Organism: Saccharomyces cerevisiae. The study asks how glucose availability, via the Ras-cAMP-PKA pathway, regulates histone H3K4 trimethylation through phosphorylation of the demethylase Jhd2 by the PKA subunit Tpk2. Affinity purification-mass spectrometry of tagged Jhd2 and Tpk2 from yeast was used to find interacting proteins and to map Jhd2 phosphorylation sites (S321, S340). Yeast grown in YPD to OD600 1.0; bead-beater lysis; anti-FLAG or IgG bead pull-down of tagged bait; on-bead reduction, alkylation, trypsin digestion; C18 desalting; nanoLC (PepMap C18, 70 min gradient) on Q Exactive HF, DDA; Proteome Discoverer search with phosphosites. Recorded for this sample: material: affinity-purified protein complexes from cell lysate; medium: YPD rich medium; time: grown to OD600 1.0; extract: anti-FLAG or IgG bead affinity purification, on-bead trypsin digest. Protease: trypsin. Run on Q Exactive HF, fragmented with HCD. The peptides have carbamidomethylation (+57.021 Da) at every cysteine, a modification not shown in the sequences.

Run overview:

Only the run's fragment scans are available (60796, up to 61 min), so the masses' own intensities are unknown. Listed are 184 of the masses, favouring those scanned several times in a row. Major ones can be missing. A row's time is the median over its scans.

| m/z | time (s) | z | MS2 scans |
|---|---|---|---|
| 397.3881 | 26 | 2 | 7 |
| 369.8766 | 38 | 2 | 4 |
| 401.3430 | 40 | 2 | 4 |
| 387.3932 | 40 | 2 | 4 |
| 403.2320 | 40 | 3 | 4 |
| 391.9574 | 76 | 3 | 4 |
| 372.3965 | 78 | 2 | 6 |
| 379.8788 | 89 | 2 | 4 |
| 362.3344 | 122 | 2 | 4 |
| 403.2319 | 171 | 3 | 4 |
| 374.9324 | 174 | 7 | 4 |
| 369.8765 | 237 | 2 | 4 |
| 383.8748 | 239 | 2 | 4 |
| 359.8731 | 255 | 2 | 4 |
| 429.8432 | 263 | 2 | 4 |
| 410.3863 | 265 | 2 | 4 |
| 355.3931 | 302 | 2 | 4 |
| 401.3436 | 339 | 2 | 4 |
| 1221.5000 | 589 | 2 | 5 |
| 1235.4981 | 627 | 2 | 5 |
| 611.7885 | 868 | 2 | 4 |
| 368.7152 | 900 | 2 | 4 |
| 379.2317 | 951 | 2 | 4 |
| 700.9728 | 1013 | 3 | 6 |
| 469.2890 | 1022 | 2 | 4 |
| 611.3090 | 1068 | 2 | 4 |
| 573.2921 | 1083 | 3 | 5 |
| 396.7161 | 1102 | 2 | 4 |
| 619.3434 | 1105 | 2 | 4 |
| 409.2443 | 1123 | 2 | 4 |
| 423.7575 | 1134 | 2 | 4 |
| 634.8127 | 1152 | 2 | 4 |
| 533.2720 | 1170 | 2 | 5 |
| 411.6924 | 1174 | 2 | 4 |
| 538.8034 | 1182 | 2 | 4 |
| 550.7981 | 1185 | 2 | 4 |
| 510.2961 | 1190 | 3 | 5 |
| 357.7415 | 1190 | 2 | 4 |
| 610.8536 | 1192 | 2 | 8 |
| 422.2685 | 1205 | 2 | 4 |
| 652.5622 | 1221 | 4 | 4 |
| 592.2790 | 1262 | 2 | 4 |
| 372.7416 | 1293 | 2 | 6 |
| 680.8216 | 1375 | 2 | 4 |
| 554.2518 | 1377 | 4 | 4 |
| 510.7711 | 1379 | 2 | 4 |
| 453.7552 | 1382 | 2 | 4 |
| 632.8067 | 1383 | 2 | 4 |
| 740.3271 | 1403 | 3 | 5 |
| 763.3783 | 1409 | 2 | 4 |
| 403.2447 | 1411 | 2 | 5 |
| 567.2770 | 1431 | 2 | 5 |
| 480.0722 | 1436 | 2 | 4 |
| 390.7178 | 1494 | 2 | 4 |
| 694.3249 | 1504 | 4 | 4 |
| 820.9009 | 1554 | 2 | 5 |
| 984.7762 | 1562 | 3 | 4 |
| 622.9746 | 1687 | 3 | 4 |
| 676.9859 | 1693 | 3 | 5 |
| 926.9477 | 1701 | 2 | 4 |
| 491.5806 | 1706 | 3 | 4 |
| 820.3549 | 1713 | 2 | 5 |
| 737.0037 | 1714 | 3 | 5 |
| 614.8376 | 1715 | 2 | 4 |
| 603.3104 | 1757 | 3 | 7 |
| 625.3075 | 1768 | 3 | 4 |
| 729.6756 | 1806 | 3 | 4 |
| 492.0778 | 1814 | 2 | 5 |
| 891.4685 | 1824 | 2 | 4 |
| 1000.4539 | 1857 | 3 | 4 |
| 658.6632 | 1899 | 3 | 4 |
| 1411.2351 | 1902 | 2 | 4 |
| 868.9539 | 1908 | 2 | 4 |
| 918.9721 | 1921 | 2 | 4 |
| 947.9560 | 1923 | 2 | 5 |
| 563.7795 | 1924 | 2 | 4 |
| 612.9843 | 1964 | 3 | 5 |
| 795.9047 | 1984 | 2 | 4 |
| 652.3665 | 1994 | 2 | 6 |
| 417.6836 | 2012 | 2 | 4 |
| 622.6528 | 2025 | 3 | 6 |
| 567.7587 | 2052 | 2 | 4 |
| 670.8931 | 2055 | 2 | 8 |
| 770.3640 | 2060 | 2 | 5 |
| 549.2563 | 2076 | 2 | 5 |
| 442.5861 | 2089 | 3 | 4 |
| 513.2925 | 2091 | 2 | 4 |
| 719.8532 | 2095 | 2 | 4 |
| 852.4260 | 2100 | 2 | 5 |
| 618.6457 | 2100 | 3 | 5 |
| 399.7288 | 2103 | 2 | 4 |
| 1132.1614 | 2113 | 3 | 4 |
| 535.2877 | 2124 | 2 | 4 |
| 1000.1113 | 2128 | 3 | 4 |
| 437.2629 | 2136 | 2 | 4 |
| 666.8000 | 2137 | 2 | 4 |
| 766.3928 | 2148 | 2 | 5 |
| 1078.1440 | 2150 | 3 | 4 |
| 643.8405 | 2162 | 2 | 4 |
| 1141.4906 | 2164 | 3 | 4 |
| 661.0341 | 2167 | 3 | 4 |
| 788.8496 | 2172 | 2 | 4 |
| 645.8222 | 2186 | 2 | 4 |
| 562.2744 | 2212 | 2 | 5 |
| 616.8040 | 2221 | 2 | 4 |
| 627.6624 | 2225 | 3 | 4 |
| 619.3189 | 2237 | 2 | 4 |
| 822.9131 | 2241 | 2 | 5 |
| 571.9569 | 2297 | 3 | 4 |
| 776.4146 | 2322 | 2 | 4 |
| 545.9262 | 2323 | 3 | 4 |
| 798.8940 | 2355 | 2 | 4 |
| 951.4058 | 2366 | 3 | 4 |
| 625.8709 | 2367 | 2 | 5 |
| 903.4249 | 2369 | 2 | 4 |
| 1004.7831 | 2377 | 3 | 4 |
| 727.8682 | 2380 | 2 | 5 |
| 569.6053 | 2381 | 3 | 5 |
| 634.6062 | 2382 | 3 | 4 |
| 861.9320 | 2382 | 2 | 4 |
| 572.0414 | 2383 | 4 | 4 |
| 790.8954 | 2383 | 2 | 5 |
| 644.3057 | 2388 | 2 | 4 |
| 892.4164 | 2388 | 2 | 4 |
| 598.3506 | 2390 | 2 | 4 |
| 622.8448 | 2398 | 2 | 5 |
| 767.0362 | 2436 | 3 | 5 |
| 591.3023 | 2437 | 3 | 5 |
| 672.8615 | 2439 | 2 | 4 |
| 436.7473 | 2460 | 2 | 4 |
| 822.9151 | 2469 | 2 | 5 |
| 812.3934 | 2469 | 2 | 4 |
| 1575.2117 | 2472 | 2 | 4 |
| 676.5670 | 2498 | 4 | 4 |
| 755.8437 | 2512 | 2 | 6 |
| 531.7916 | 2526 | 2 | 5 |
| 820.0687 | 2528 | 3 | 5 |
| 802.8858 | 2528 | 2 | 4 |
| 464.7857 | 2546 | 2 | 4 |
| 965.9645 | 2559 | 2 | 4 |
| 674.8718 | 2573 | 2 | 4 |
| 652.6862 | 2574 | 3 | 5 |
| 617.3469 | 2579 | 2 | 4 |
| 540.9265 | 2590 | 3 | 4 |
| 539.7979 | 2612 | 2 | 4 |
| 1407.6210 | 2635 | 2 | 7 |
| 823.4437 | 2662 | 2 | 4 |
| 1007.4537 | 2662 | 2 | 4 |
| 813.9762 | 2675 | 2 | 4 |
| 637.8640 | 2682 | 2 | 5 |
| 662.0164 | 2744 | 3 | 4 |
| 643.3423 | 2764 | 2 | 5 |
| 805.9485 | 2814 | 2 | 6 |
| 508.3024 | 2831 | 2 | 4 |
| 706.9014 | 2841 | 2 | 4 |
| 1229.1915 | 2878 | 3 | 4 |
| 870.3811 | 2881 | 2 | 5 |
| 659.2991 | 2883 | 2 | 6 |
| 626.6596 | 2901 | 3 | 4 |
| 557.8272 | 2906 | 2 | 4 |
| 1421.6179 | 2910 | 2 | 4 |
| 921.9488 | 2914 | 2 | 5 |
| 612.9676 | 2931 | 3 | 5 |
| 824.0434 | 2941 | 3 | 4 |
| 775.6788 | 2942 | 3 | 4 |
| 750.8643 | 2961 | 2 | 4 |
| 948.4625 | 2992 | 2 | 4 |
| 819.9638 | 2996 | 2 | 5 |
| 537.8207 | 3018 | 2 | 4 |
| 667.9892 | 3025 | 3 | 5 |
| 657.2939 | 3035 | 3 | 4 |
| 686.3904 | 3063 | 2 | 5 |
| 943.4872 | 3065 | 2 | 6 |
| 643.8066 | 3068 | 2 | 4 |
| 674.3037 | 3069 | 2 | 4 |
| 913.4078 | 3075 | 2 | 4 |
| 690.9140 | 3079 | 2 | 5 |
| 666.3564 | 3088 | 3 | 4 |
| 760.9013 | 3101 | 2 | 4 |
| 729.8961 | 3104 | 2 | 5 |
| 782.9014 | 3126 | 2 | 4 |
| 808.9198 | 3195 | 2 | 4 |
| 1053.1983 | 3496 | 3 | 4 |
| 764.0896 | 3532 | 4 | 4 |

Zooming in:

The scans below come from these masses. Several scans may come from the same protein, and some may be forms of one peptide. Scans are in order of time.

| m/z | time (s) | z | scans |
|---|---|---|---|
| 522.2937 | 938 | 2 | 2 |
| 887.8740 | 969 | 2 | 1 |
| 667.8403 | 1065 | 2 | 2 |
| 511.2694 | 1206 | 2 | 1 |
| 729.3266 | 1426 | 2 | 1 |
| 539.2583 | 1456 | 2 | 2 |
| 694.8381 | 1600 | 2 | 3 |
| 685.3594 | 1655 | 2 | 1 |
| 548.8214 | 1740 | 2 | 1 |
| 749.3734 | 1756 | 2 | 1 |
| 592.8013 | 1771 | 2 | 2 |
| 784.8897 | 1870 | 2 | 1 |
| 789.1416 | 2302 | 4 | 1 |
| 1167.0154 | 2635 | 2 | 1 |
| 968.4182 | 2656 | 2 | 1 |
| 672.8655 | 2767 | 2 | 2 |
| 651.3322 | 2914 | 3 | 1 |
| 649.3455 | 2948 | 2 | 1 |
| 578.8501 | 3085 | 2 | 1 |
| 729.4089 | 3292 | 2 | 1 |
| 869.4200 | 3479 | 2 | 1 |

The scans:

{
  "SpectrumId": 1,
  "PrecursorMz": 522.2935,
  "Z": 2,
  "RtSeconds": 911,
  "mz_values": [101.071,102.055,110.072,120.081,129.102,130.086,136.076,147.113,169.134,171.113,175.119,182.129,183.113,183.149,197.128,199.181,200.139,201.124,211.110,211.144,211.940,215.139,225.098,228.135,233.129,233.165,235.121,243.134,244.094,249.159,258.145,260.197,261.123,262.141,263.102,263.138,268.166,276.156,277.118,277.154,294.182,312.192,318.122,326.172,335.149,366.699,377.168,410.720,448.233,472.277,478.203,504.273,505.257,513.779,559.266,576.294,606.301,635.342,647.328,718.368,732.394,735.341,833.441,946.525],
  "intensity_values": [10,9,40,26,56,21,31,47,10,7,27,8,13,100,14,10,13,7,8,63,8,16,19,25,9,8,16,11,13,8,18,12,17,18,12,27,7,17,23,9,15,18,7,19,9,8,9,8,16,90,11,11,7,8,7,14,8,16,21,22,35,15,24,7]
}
Top hit: PLTPYPVEK 0.99
From: Multifunctional protein URA2 (URA2, P07259)
Interpreted peaks:
- imm E, 102.055
- y1-18, 129.102
- y1-17, 130.086
- imm Y, 136.076
- y1, 147.113
- int(PV-28), 169.134
- a2, 183.149
- int(PV), 197.128
- b2, 211.144
- int(LT), 215.139
- int(PY-28), 233.129
- y2-18, 258.145
- int(PY), 261.123
- y2, 276.156
- b3-18, 294.182
- b3, 312.192
- int(PVE), 326.172
- y6^2, 366.699
- y4, 472.277
- p-17^2, 513.779
- y5, 635.342
- y6, 732.394
- y7, 833.441
- y8, 946.525

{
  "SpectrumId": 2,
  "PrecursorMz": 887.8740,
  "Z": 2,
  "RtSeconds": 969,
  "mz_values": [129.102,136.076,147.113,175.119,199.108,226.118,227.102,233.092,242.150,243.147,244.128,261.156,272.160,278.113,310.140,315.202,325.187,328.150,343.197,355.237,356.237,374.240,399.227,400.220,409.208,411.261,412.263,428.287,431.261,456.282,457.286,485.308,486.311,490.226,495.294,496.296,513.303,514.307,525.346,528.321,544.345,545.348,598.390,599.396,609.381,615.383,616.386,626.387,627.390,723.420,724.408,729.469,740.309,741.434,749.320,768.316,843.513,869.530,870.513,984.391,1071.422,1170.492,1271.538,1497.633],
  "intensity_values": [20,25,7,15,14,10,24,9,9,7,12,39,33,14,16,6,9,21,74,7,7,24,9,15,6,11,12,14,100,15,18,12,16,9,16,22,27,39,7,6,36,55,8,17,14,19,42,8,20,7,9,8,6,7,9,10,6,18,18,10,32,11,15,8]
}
Top hit: YNPETVSTDYDEADR 0.90
From: Multifunctional protein URA2 (URA2, P07259)
Interpreted peaks:
- imm Y, 136.076
- y1, 175.119
- b2, 278.113
- y4, 490.226
- y13-18^2, 740.309
- y13^2, 749.320
- y6, 768.316
- y8, 984.391
- y9, 1071.422
- b10, 1170.492
- y11, 1271.538
- y13, 1497.633

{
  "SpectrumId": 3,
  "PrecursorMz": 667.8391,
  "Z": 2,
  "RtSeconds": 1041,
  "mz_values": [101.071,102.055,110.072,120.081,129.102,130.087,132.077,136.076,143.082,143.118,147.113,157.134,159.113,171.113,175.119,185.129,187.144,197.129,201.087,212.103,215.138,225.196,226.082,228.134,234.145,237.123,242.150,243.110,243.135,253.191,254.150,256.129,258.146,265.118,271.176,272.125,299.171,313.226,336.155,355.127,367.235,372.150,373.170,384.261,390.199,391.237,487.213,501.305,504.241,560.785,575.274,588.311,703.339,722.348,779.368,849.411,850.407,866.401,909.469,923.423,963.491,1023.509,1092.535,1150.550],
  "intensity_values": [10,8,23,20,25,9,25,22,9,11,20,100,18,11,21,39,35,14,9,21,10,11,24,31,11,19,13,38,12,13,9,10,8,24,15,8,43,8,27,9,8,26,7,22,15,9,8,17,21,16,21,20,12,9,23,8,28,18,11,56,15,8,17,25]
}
Top hit: ALGGLGSGFANNEK 0.99
From: Multifunctional protein URA2 (URA2, P07259)
Interpreted peaks:
- imm E, 102.055
- imm F, 120.081
- y1-18, 129.102
- y1-17, 130.087
- y1, 147.113
- a2, 157.134
- b2, 185.129
- int(LGG), 228.134
- b3, 242.150
- y2-18, 258.146
- a4, 271.176
- b4, 299.171
- y3-17, 373.170
- y3, 390.199
- y4-17, 487.213
- y4, 504.241
- y5, 575.274
- y6, 722.348
- y7, 779.368
- y8, 866.401
- y9, 923.423
- y12, 1150.550

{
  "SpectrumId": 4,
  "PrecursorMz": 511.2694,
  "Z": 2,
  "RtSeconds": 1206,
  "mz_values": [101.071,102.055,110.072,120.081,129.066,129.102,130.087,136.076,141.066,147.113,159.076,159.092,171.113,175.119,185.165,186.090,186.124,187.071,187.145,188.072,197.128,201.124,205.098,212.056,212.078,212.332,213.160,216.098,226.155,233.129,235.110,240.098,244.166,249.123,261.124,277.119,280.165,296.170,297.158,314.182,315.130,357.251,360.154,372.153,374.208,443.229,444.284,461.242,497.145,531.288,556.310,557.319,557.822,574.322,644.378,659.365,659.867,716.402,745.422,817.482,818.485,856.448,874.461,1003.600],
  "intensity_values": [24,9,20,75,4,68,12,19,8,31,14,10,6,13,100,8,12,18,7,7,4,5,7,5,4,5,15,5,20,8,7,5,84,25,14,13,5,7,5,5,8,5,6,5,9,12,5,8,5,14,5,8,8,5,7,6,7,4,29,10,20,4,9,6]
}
Top hit: FETINLER 0.90
From: Multifunctional protein URA2 (URA2, P07259)
Interpreted peaks:
- imm E, 102.055
- imm F, 120.081
- y1, 175.119
- a2, 249.123
- b2, 277.119
- b3-18, 360.154
- y4, 531.288
- y5, 644.378
- y6, 745.422
- y7-18, 856.448
- y7, 874.461

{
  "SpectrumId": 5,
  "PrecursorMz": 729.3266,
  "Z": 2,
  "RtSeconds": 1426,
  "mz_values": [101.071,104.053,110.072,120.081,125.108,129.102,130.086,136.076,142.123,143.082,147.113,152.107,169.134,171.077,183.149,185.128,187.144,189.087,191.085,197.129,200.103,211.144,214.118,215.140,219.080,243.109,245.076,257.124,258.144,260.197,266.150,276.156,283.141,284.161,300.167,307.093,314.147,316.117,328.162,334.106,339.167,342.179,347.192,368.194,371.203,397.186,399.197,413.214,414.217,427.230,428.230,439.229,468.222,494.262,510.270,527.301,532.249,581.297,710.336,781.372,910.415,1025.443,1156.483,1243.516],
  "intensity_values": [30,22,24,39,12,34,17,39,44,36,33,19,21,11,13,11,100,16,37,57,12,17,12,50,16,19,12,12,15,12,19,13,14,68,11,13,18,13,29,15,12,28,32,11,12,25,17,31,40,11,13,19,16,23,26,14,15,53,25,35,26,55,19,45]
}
Top hit: LTSMDEAESFAEK 0.99
From: Multifunctional protein URA2 (URA2, P07259)
Interpreted peaks:
- imm M, 104.053
- imm F, 120.081
- y1-18, 129.102
- y1-17, 130.086
- y1, 147.113
- int(TS-18), 171.077
- a2, 187.144
- int(TS), 189.087
- int(SM-28), 191.085
- b2-18, 197.129
- b2, 215.140
- int(SM), 219.080
- int(DE), 245.076
- y2-18, 258.144
- y2, 276.156
- b3-18, 284.161
- int(DEA), 316.117
- int(SMD), 334.106
- y3, 347.192
- y4, 494.262
- y5, 581.297
- y6, 710.336
- y7, 781.372
- y8, 910.415
- y9, 1025.443
- y10, 1156.483
- y11, 1243.516

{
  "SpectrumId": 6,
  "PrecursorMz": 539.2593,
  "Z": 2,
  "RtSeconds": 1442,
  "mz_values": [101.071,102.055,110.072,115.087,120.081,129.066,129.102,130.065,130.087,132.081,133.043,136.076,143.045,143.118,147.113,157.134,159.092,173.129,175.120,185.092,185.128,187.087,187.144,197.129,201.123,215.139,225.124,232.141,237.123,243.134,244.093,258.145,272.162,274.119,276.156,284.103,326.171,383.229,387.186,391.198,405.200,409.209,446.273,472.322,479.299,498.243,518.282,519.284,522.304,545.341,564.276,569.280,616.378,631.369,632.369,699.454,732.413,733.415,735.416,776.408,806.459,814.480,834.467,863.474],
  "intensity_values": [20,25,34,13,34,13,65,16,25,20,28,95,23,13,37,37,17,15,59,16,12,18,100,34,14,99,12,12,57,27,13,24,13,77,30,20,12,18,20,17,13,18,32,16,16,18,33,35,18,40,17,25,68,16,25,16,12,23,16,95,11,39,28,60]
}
Top hit: DWCAVTAVR 0.99
From: Multifunctional protein URA2 (URA2, P07259)
Interpreted peaks:
- imm C(cam), 133.043
- imm W, 159.092
- y1, 175.120
- int(AVT), 272.162
- a2, 274.119
- b2-18, 284.103
- y4, 446.273
- y5, 545.341
- y6, 616.378
- y7, 776.408

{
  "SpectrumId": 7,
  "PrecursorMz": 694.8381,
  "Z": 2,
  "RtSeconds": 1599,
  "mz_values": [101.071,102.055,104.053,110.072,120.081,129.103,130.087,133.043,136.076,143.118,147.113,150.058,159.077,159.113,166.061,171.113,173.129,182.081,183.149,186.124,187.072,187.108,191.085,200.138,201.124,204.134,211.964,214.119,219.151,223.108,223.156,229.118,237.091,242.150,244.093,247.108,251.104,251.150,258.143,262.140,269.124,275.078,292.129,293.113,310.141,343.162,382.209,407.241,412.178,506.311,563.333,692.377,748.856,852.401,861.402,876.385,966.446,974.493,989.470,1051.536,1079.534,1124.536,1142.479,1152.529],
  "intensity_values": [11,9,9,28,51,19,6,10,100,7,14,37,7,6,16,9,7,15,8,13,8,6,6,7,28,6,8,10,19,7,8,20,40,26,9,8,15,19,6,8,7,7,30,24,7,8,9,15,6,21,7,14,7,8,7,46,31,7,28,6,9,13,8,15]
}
Top hit: HLGVVGECNIQY 0.99
From: Multifunctional protein URA2 (URA2, P07259)
Interpreted peaks:
- imm Q, 101.071
- imm E, 102.055
- imm H, 110.072
- imm C(cam), 133.043
- imm Y, 136.076
- y1, 182.081
- a2, 223.156
- b2, 251.150
- y2-18, 292.129
- y2-17, 293.113
- y2, 310.141
- b4, 407.241
- b5, 506.311
- b6, 563.333
- b7, 692.377
- b8, 852.401
- b9, 966.446
- a10, 1051.536
- b10, 1079.534

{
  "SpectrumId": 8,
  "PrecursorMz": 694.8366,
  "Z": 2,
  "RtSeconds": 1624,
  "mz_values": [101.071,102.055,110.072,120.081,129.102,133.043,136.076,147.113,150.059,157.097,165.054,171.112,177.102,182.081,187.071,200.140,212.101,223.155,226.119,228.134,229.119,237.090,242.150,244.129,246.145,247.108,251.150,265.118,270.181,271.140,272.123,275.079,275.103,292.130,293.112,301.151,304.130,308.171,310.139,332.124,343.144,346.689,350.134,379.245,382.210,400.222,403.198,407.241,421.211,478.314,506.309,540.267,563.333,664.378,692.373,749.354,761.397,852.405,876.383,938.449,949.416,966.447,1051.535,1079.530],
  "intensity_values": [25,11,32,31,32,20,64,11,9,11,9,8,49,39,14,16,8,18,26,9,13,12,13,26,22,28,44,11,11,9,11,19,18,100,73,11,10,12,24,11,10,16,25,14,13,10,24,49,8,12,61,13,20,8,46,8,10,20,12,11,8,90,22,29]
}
The same precursor as scan 7 and at about the same time. Recurring here: scan 7's b5, b6, b7, b8, b9, b10, y1 and y2.
Top hit: HLGVVGECNIQY 0.99
From: Multifunctional protein URA2 (URA2, P07259)
Interpreted peaks:
- imm Q, 101.071
- imm E, 102.055
- imm H, 110.072
- int(GV-28), 129.102
- imm C(cam), 133.043
- imm Y, 136.076
- int(GV), 157.097
- int(LG), 171.112
- y1, 182.081
- int(GE), 187.071
- int(NI-28), 200.140
- a2, 223.155
- int(NI), 228.134
- int(IQ), 242.150
- b2, 251.150
- int(LGV), 270.181
- int(CN), 275.079
- y2-18, 292.130
- y2-17, 293.112
- b3, 308.171
- y2, 310.139
- b7^2, 346.689
- a4, 379.245
- b4, 407.241
- a5, 478.314
- b5, 506.309
- b10^2, 540.267
- b6, 563.333
- a7, 664.378
- b7, 692.373
- b8, 852.405
- a9, 938.449
- b9-17, 949.416
- b9, 966.447
- a10, 1051.535
- b10, 1079.530

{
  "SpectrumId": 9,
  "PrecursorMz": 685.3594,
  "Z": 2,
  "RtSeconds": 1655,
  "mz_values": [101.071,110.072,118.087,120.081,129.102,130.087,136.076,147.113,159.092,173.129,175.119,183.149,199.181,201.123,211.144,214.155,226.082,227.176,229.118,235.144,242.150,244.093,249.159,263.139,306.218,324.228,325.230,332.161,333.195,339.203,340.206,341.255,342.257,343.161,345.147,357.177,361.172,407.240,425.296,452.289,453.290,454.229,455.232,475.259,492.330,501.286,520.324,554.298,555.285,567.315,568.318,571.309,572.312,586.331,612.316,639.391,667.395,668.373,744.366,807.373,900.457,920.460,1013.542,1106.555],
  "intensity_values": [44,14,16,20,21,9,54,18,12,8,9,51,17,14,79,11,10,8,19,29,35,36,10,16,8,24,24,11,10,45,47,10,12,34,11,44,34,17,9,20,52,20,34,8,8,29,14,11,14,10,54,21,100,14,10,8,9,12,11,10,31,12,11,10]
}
Top hit: LDQIGVDQPAWK 0.99
From: Multifunctional protein URA2 (URA2, P07259)
Interpreted peaks:
- imm Q, 101.071
- y1-18, 129.102
- y1-17, 130.087
- y1, 147.113
- imm W, 159.092
- a2, 201.123
- b2, 229.118
- y2, 333.195
- b3, 357.177
- y4, 501.286
- y10^2, 571.309
- y5-17, 612.316
- y6, 744.366
- y8, 900.457
- y9, 1013.542

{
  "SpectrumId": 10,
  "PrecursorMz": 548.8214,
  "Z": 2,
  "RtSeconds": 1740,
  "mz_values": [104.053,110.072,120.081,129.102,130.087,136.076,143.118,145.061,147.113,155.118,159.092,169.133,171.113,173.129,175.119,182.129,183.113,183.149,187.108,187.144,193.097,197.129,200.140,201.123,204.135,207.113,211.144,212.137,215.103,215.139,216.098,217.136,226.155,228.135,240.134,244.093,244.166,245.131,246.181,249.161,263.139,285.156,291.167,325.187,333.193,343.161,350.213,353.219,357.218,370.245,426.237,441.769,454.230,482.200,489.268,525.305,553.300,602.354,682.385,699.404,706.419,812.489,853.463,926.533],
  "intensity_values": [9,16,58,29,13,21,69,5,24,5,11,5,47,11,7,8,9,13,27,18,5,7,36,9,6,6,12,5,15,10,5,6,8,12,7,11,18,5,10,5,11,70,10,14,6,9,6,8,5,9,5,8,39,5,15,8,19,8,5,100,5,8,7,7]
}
Top hit: GLNIPLNEVK 0.99
From: Multifunctional protein URA2 (URA2, P07259)
Interpreted peaks:
- y1-18, 129.102
- y1-17, 130.087
- a2, 143.118
- y1, 147.113
- b2, 171.113
- y2, 246.181
- b3, 285.156
- int(NIP), 325.187
- int(NEV), 343.161
- int(PLNE), 454.230
- y4, 489.268
- int(PLNEV), 553.300
- y5, 602.354
- y6, 699.404
- y7, 812.489
- y8, 926.533

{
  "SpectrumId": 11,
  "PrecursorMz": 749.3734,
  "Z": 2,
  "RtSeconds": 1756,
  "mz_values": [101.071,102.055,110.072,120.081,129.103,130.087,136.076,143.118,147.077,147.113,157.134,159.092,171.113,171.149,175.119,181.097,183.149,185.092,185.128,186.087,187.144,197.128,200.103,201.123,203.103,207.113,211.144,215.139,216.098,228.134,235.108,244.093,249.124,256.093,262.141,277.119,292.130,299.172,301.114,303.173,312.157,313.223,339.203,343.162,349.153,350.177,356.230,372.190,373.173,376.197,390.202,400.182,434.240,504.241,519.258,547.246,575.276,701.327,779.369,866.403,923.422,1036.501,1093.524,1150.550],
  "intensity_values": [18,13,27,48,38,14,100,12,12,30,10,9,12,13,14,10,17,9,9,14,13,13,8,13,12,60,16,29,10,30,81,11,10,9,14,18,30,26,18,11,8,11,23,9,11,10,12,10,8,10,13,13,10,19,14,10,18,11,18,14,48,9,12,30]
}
Relative to scan 3, the neutral mass is about 163.07 Da heavier. Shared peaks include that scan's y1, y3, y4, y5, y7, y8, y9 and y12.
Top hit: YALGGLGSGFANNEK 0.99
From: Multifunctional protein URA2 (URA2, P07259)
Interpreted peaks:
- imm E, 102.055
- imm F, 120.081
- y1-18, 129.103
- y1-17, 130.087
- imm Y, 136.076
- int(LG-28), 143.118
- y1, 147.113
- int(AL-28), 157.134
- int(LG), 171.113
- int(AL), 185.128
- int(AN), 186.087
- a2, 207.113
- int(NE-28), 216.098
- int(LGG), 228.134
- b2, 235.108
- int(NE), 244.093
- int(SGF), 292.130
- int(ALGG), 299.172
- int(GSGF), 349.153
- y3-18, 372.190
- y3-17, 373.173
- y3, 390.202
- y4, 504.241
- y5, 575.276
- y7, 779.369
- y8, 866.403
- y9, 923.422
- y10, 1036.501
- y11, 1093.524
- y12, 1150.550

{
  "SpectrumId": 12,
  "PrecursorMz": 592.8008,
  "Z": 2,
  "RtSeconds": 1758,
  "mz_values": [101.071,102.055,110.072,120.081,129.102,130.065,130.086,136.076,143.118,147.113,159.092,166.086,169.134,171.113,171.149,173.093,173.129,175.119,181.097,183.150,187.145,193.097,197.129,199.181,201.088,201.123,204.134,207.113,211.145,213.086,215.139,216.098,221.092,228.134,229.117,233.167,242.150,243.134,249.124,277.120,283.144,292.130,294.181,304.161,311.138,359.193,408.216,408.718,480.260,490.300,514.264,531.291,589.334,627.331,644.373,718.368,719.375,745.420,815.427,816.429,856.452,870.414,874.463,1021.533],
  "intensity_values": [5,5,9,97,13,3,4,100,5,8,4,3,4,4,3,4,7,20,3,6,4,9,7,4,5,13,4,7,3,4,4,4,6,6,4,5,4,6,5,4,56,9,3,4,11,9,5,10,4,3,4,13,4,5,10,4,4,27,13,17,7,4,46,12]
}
Compared with scan 4, the neutral mass is about 163.06 Da heavier. Recurring here: scan 4's y1, y4, y5, y6 and y7.
Top hit: YFETINLER 0.99
From: Multifunctional protein URA2 (URA2, P07259)
Interpreted peaks:
- imm E, 102.055
- imm F, 120.081
- imm Y, 136.076
- y1, 175.119
- int(TI-28), 187.145
- int(TI-18), 197.129
- int(TI), 215.139
- int(IN), 228.134
- int(LE), 243.134
- int(FE-28), 249.124
- int(FE), 277.120
- a2, 283.144
- y2, 304.161
- b2, 311.138
- y4-17, 514.264
- y4, 531.291
- y5, 644.373
- y6, 745.420
- y7-18, 856.452
- y7, 874.463
- y8, 1021.533

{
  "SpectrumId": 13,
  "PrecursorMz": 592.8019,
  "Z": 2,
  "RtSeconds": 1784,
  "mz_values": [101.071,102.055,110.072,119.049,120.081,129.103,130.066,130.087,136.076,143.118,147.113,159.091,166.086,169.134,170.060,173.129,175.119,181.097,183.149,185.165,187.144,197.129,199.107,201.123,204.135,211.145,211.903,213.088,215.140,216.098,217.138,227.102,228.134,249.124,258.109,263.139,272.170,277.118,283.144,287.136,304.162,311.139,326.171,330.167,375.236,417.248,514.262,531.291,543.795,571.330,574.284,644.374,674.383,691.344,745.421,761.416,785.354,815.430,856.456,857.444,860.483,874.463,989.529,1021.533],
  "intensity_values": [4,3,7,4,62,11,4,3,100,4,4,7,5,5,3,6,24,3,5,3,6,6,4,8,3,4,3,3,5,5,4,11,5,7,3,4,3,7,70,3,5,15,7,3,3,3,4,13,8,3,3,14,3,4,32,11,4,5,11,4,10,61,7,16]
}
The same precursor as scan 12 and at about the same time. The peaks in common include that scan's b2, y1, y2, y4, y5, y6, y7 and y8.
Top hit: YFETINLER 0.99
From: Multifunctional protein URA2 (URA2, P07259)
Interpreted peaks:
- imm E, 102.055
- imm F, 120.081
- imm Y, 136.076
- y1, 175.119
- int(TI-28), 187.144
- int(TI-18), 197.129
- int(TI), 215.140
- int(IN), 228.134
- int(FE-28), 249.124
- int(FE), 277.118
- a2, 283.144
- y2-17, 287.136
- y2, 304.162
- b2, 311.139
- y3, 417.248
- y4-17, 514.262
- y4, 531.291
- y5, 644.374
- y6, 745.421
- y7-18, 856.456
- y7-17, 857.444
- y7, 874.463
- y8, 1021.533

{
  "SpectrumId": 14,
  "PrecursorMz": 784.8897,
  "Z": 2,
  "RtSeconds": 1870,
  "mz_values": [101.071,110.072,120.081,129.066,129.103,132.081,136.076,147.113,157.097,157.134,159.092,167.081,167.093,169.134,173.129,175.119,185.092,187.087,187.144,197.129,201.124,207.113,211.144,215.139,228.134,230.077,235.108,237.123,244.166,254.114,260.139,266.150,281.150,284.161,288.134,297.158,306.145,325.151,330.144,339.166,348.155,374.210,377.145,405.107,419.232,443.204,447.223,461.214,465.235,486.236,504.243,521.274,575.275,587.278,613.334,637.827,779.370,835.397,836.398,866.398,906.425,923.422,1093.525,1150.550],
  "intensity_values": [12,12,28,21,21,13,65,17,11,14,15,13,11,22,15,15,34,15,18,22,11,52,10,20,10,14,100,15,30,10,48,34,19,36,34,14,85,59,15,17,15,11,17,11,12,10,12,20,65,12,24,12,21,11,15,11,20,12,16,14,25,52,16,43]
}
Compared with scan 11, the neutral mass is about 71.03 Da heavier. Shared peaks include that scan's y1, y4, y5, y7, y8, y9, y11 and y12. Moved by the same mass: that scan's b2 to 306.145 (b3 here).
Top hit: AYALGGLGSGFANNEK 0.99
From: Multifunctional protein URA2 (URA2, P07259)
Interpreted peaks:
- imm F, 120.081
- y1-18, 129.103
- imm Y, 136.076
- y1, 147.113
- a2, 207.113
- int(LGG), 228.134
- b2, 235.108
- b3-18, 288.134
- b3, 306.145
- b4, 419.232
- y4-18, 486.236
- y4, 504.243
- y5, 575.275
- y7, 779.370
- y8, 866.398
- y9, 923.422
- y11, 1093.525
- y12, 1150.550

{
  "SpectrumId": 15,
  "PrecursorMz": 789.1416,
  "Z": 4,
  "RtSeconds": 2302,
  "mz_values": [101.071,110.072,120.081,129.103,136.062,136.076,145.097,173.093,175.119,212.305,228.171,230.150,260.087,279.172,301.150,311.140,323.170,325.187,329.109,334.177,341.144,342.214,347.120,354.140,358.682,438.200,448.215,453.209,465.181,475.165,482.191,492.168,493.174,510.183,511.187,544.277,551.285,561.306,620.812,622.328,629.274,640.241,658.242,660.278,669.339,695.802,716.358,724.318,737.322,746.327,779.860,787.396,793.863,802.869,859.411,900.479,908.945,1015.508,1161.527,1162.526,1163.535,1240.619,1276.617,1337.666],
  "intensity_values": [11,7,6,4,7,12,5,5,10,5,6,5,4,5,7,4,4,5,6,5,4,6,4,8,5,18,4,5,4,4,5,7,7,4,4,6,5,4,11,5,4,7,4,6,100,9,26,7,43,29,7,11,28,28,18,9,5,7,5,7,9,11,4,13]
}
Top hit: SEHVENAGVHSGDATLIVPPQDLAPETVDR 0.90
From: Multifunctional protein URA2 (URA2, P07259)
Interpreted peaks:
- imm Q, 101.071
- imm H, 110.072
- int(AT-28), 145.097
- int(AT), 173.093
- y1, 175.119
- int(SGD), 260.087
- y5-18^2, 301.150
- int(PPQ), 323.170
- int(PQD), 341.144
- b3, 354.140
- y6^2, 358.682
- int(PPQD), 438.200
- b4, 453.209
- int(PPQDL), 551.285
- y11^2, 620.812
- b13^2, 660.278
- y12^2, 669.339
- b14^2, 695.802
- y6, 716.358
- b15-18^2, 737.322
- b15^2, 746.327
- y7, 787.396
- b16-18^2, 793.863
- b16^2, 802.869
- b17^2, 859.411
- y8, 900.479
- b18^2, 908.945
- y9, 1015.508
- y11, 1240.619
- y12, 1337.666

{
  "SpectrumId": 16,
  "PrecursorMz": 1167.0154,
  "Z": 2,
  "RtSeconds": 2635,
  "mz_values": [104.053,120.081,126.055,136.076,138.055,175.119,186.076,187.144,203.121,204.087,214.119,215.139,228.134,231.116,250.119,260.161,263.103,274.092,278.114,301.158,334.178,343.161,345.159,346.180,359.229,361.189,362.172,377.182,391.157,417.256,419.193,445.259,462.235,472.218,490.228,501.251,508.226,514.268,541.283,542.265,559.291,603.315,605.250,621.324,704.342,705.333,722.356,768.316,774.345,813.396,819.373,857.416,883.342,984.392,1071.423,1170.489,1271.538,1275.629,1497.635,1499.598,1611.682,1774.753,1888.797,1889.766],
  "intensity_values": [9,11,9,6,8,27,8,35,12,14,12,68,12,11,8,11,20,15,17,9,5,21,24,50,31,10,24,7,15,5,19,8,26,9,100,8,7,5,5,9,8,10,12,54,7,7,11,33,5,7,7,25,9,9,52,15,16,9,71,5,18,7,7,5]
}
Relative to scan 2, the neutral mass is about 558.28 Da heavier. Shared peaks include scan 2's y1, y4, y6, y8, y9, y11 and y13.
Top hit: TIMVNYNPETVSTDYDEADR 0.99
From: Multifunctional protein URA2 (URA2, P07259)
Interpreted peaks:
- imm M, 104.053
- imm Y, 136.076
- y1, 175.119
- a2, 187.144
- int(MV-28), 203.121
- int(VN), 214.119
- b2, 215.139
- int(MV), 231.116
- int(NY-28), 250.119
- int(NY), 278.114
- int(MVN), 345.159
- b3, 346.180
- int(VNY), 377.182
- y4-18, 472.218
- y4, 490.228
- int(MVNY), 508.226
- b5-18, 541.283
- b5-17, 542.265
- b5, 559.291
- y5, 605.250
- b6-18, 704.342
- b6-17, 705.333
- b6, 722.356
- y6, 768.316
- b7-17, 819.373
- y7, 883.342
- y8, 984.392
- y9, 1071.423
- y10, 1170.489
- y11, 1271.538
- y13, 1497.635
- y14, 1611.682
- y15, 1774.753
- y16, 1888.797

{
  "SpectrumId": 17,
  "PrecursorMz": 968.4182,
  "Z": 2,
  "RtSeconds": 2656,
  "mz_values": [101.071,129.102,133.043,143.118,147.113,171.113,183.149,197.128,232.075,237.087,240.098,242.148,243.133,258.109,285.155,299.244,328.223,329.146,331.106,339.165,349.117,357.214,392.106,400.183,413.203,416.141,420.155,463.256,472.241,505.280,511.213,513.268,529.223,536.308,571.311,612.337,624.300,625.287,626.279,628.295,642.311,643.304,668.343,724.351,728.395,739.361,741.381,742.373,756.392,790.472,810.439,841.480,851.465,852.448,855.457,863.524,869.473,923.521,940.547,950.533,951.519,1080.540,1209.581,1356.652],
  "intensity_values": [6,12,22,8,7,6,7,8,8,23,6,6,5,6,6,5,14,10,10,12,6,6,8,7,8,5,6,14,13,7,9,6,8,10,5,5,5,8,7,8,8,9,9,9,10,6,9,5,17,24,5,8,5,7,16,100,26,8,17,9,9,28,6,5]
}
Top hit: STCACFEPSLDYCVVK 0.90
From: Multifunctional protein URA2 (URA2, P07259)
Interpreted peaks:
- y1-18, 129.102
- imm C(cam), 133.043
- y1, 147.113
- y3-17, 328.223
- b3-18, 331.106
- b3, 349.117
- b4, 420.155
- y4, 505.280
- y5, 668.343
- y9, 1080.540
- y10, 1209.581
- y11, 1356.652

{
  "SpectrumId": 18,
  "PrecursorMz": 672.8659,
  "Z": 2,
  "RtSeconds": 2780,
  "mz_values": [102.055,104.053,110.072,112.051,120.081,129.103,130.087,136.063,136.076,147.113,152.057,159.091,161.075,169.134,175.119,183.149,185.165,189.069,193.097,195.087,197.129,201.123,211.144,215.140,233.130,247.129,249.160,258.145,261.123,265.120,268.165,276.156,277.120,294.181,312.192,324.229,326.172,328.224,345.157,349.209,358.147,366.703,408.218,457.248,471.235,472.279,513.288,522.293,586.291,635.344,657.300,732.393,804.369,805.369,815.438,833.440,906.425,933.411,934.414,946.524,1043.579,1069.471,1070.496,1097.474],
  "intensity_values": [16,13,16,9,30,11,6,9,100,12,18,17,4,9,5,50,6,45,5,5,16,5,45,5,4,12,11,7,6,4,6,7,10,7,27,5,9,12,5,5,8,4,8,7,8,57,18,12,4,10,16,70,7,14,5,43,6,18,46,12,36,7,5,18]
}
Compared with scan 1, this peptide measures about 301.14 Da heavier. Shared peaks include scan 1's y1, y2, y4, y5, y6, y6^2, y7 and y8.
Top hit: MGLPLTPYPVEK 0.99
From: Multifunctional protein URA2 (URA2, P07259)
Interpreted peaks:
- imm E, 102.055
- imm M, 104.053
- y1-18, 129.103
- y1-17, 130.087
- imm Y, 136.076
- y1, 147.113
- a2, 161.075
- int(PV-28), 169.134
- int(LP-28), 183.149
- b2, 189.069
- int(PV), 197.129
- int(LP), 211.144
- int(LT), 215.140
- int(PY-28), 233.130
- y2-18, 258.145
- int(PY), 261.123
- int(GLP), 268.165
- y2, 276.156
- int(PLT-18), 294.181
- int(PLT), 312.192
- int(LPL), 324.229
- int(PVE), 326.172
- y6^2, 366.703
- y7-18^2, 408.218
- int(PYPV), 457.248
- y4, 472.279
- y9-18^2, 513.288
- y9^2, 522.293
- int(PYPVE), 586.291
- y5, 635.344
- y6, 732.393
- y7-18, 815.438
- y7, 833.440
- y8, 946.524
- y9, 1043.579

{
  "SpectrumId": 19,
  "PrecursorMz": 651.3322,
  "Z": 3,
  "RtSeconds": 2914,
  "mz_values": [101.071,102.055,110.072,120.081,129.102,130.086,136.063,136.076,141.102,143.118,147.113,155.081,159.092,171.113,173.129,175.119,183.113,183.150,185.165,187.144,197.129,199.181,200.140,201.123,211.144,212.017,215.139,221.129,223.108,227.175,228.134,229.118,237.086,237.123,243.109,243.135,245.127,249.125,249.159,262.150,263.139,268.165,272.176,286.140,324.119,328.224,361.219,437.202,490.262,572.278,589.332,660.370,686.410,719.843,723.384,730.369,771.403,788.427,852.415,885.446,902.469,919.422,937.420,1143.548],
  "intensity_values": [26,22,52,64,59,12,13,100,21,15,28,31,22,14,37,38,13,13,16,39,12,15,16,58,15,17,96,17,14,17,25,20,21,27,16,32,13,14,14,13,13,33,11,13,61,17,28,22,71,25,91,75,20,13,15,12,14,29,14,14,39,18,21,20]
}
Top hit: SKNDLESYLNQAVEVSR 0.90
From: Multifunctional protein URA2 (URA2, P07259)
Interpreted peaks:
- imm Q, 101.071
- imm E, 102.055
- imm Y, 136.076
- y1, 175.119
- b4^2, 223.108
- y4-17^2, 237.123
- y2-17, 245.127
- y2, 262.150
- y3, 361.219
- y4, 490.262
- y5, 589.332
- y6, 660.370
- y7-17, 771.403
- y7, 788.427
- y8-17, 885.446
- y8, 902.469
- b8-18, 919.422
- b8, 937.420

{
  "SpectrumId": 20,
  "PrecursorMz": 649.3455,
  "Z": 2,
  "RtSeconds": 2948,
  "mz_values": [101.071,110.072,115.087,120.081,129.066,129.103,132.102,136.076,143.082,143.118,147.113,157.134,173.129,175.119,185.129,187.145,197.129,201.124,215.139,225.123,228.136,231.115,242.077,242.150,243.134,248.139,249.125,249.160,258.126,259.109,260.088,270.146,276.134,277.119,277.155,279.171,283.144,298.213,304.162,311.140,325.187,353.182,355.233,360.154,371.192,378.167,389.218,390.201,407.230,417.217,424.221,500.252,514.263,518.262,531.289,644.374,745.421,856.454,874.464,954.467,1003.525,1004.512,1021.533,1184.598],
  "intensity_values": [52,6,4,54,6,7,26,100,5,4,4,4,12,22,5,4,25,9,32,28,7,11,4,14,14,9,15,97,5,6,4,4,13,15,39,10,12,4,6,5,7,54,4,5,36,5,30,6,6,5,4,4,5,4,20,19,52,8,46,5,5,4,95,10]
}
Compared with scan 13, the neutral mass is about 113.09 Da heavier. Shared peaks include scan 13's y1, y2, y4, y5, y6, y7 and y8. Shifted by that mass: scan 13's b2 to 424.221 (b3 here).
Top hit: LYFETINLER 0.99
From: Multifunctional protein URA2 (URA2, P07259)
Interpreted peaks:
- imm F, 120.081
- imm Y, 136.076
- y1, 175.119
- int(TI-28), 187.145
- int(TI-18), 197.129
- int(TI), 215.139
- int(LE-18), 225.123
- int(IN), 228.136
- int(LE), 243.134
- int(FE-28), 249.125
- a2, 249.160
- int(FE-18), 259.109
- int(FE), 277.119
- b2, 277.155
- int(YF-28), 283.144
- y2, 304.162
- int(YF), 311.140
- int(FET-18), 360.154
- int(FET), 378.167
- b3, 424.221
- y4-17, 514.263
- y4, 531.289
- y5, 644.374
- y6, 745.421
- y7-18, 856.454
- y7, 874.464
- y8-18, 1003.525
- y8-17, 1004.512
- y8, 1021.533
- y9, 1184.598

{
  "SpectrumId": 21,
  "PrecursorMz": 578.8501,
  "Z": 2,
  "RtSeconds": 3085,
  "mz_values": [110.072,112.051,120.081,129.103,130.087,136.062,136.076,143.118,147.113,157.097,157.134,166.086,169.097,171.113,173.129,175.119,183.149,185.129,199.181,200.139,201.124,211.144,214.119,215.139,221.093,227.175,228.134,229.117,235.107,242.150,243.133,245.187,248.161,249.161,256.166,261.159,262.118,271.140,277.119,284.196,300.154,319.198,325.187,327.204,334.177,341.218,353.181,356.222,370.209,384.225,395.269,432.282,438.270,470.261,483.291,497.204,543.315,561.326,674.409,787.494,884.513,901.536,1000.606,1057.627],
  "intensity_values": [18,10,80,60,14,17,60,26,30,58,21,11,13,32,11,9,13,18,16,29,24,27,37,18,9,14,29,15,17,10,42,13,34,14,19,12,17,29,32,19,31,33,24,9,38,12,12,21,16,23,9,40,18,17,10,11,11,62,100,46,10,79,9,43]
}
Top hit: VGVNLIELATK 0.99
From: Multifunctional protein URA2 (URA2, P07259)
Interpreted peaks:
- a2, 129.103
- y1-17, 130.087
- y1, 147.113
- b2, 157.097
- int(LA-28), 157.134
- int(LA), 185.129
- int(LI-28), 199.181
- int(NL-28), 200.139
- int(VN), 214.119
- int(IE-28), 215.139
- int(LI), 227.175
- int(NL), 228.134
- int(IE), 243.133
- y2, 248.161
- b3, 256.166
- int(GVN), 271.140
- y3, 319.198
- int(VNL), 327.204
- int(NLI), 341.218
- b4-17, 353.181
- b4, 370.209
- int(GVNL), 384.225
- y4, 432.282
- int(NLIE), 470.261
- b5, 483.291
- y5-18, 543.315
- y5, 561.326
- y6, 674.409
- y7, 787.494
- y8-17, 884.513
- y8, 901.536
- y9, 1000.606
- y10, 1057.627

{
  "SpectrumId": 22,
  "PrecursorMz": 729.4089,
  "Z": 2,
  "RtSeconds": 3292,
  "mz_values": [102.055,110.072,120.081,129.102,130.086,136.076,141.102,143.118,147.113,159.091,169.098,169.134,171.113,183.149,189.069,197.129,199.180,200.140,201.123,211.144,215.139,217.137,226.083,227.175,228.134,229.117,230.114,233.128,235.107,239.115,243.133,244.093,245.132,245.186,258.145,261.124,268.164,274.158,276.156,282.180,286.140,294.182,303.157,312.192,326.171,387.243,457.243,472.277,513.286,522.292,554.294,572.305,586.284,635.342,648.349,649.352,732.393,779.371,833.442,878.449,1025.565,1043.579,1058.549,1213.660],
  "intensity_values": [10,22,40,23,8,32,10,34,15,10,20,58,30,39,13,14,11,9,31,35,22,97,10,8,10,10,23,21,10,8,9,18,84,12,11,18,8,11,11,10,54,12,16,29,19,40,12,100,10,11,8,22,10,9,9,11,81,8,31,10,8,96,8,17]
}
Relative to scan 18, this peptide measures about 113.09 Da heavier. Recurring here: that scan's y1, y2, y4, y5, y6, y7, y9 and y9^2.
Top hit: IMGLPLTPYPVEK 0.99
From: Multifunctional protein URA2 (URA2, P07259)
Interpreted peaks:
- imm E, 102.055
- y1-18, 129.102
- y1-17, 130.086
- imm Y, 136.076
- int(GL-28), 143.118
- y1, 147.113
- int(PV-28), 169.134
- int(GL), 171.113
- int(LP-28), 183.149
- int(MG), 189.069
- int(PV), 197.129
- int(VE-28), 201.123
- int(LP), 211.144
- int(LT), 215.139
- a2, 217.137
- int(VE), 229.117
- int(PY-28), 233.128
- b2, 245.132
- y2-18, 258.145
- int(PY), 261.124
- int(GLP), 268.164
- a3, 274.158
- y2, 276.156
- int(PLT-18), 294.182
- int(PLT), 312.192
- int(PVE), 326.171
- int(PYPV), 457.243
- y4, 472.277
- y9-18^2, 513.286
- y9^2, 522.292
- int(PLTPY), 572.305
- int(PYPVE), 586.284
- y5, 635.342
- y6, 732.393
- y7, 833.442
- y9-18, 1025.565
- y9, 1043.579

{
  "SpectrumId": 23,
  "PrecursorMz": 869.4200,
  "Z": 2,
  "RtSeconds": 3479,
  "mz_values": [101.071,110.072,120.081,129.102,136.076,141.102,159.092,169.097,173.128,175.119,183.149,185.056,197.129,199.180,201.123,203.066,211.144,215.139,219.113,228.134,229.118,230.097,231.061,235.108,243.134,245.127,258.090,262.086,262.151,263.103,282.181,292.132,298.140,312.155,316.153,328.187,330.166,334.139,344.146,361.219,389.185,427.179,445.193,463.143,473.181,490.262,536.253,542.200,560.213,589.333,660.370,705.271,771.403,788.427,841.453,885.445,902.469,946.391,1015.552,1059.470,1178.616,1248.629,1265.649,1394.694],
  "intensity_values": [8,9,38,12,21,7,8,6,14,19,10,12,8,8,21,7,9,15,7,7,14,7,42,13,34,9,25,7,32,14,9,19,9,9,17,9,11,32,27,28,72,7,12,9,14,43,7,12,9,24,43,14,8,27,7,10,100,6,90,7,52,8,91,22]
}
Relative to scan 19, this peptide measures about 214.15 Da lighter. The peaks in common include that scan's y1, y2, y3, y4, y5, y6, y7 and y8.
Top hit: N(deam)DLESYLNQAVEVSR 0.99
From: Multifunctional protein URA2 (URA2, P07259)
Interpreted peaks:
- imm Q, 101.071
- imm Y, 136.076
- y1, 175.119
- int(DL-28), 201.123
- a2, 203.066
- int(LE-28), 215.139
- int(LN), 228.134
- int(DL), 229.118
- b2, 231.061
- int(LE), 243.134
- y2-17, 245.127
- y2, 262.151
- int(LES-18), 312.155
- a3, 316.153
- int(VEV), 328.187
- int(LES), 330.166
- b3, 344.146
- y3, 361.219
- int(DLES), 445.193
- y4, 490.262
- y5, 589.333
- y6, 660.370
- b6-18, 705.271
- y7-17, 771.403
- y7, 788.427
- y8-17, 885.445
- y8, 902.469
- y9, 1015.552
- y10, 1178.616
- y11-17, 1248.629
- y11, 1265.649
- y12, 1394.694

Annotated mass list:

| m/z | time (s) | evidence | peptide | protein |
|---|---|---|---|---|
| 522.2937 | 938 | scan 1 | PLTPYPVEK | URA2 |
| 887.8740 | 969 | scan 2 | YNPETVSTDYDEADR | URA2 |
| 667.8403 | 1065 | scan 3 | ALGGLGSGFANNEK | URA2 |
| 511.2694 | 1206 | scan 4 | FETINLER | URA2 |
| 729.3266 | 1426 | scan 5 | LTSMDEAESFAEK | URA2 |
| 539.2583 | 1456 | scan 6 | DWCAVTAVR | URA2 |
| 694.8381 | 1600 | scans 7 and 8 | HLGVVGECNIQY | URA2 |
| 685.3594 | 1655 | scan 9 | LDQIGVDQPAWK | URA2 |
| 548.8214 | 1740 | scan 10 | GLNIPLNEVK | URA2 |
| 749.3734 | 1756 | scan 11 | YALGGLGSGFANNEK | URA2 |
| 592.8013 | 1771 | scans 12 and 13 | YFETINLER | URA2 |
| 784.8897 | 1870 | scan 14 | AYALGGLGSGFANNEK | URA2 |
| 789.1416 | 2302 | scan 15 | SEHVENAGVHSGDATLIVPPQDLAPETVDR | URA2 |
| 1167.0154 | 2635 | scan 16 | TIMVNYNPETVSTDYDEADR | URA2 |
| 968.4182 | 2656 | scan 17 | STCACFEPSLDYCVVK | URA2 |
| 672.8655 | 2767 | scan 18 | MGLPLTPYPVEK | URA2 |
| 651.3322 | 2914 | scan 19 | SKNDLESYLNQAVEVSR | URA2 |
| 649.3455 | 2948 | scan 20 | LYFETINLER | URA2 |
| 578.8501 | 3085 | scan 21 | VGVNLIELATK | URA2 |
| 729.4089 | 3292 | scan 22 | IMGLPLTPYPVEK | URA2 |
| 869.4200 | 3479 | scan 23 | N(deam)DLESYLNQAVEVSR | URA2 |

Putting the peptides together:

- Scans 1, 2, 3, 4, 5, 6, 7, 8, 9, 10, 11, 12, 13, 14, 15, 16, 17, 18, 19, 20, 21, 22 and 23: 21 peptides of Multifunctional protein URA2 (URA2, P07259). These scans cover residues 600-615, 701-712, 753-762, 768-783, 999-1007, 1016-1045, 1102-1113, 1115-1127, 1150-1166, 1199-1228, 1277-1287 and 1289-1301 of its 2214 residues.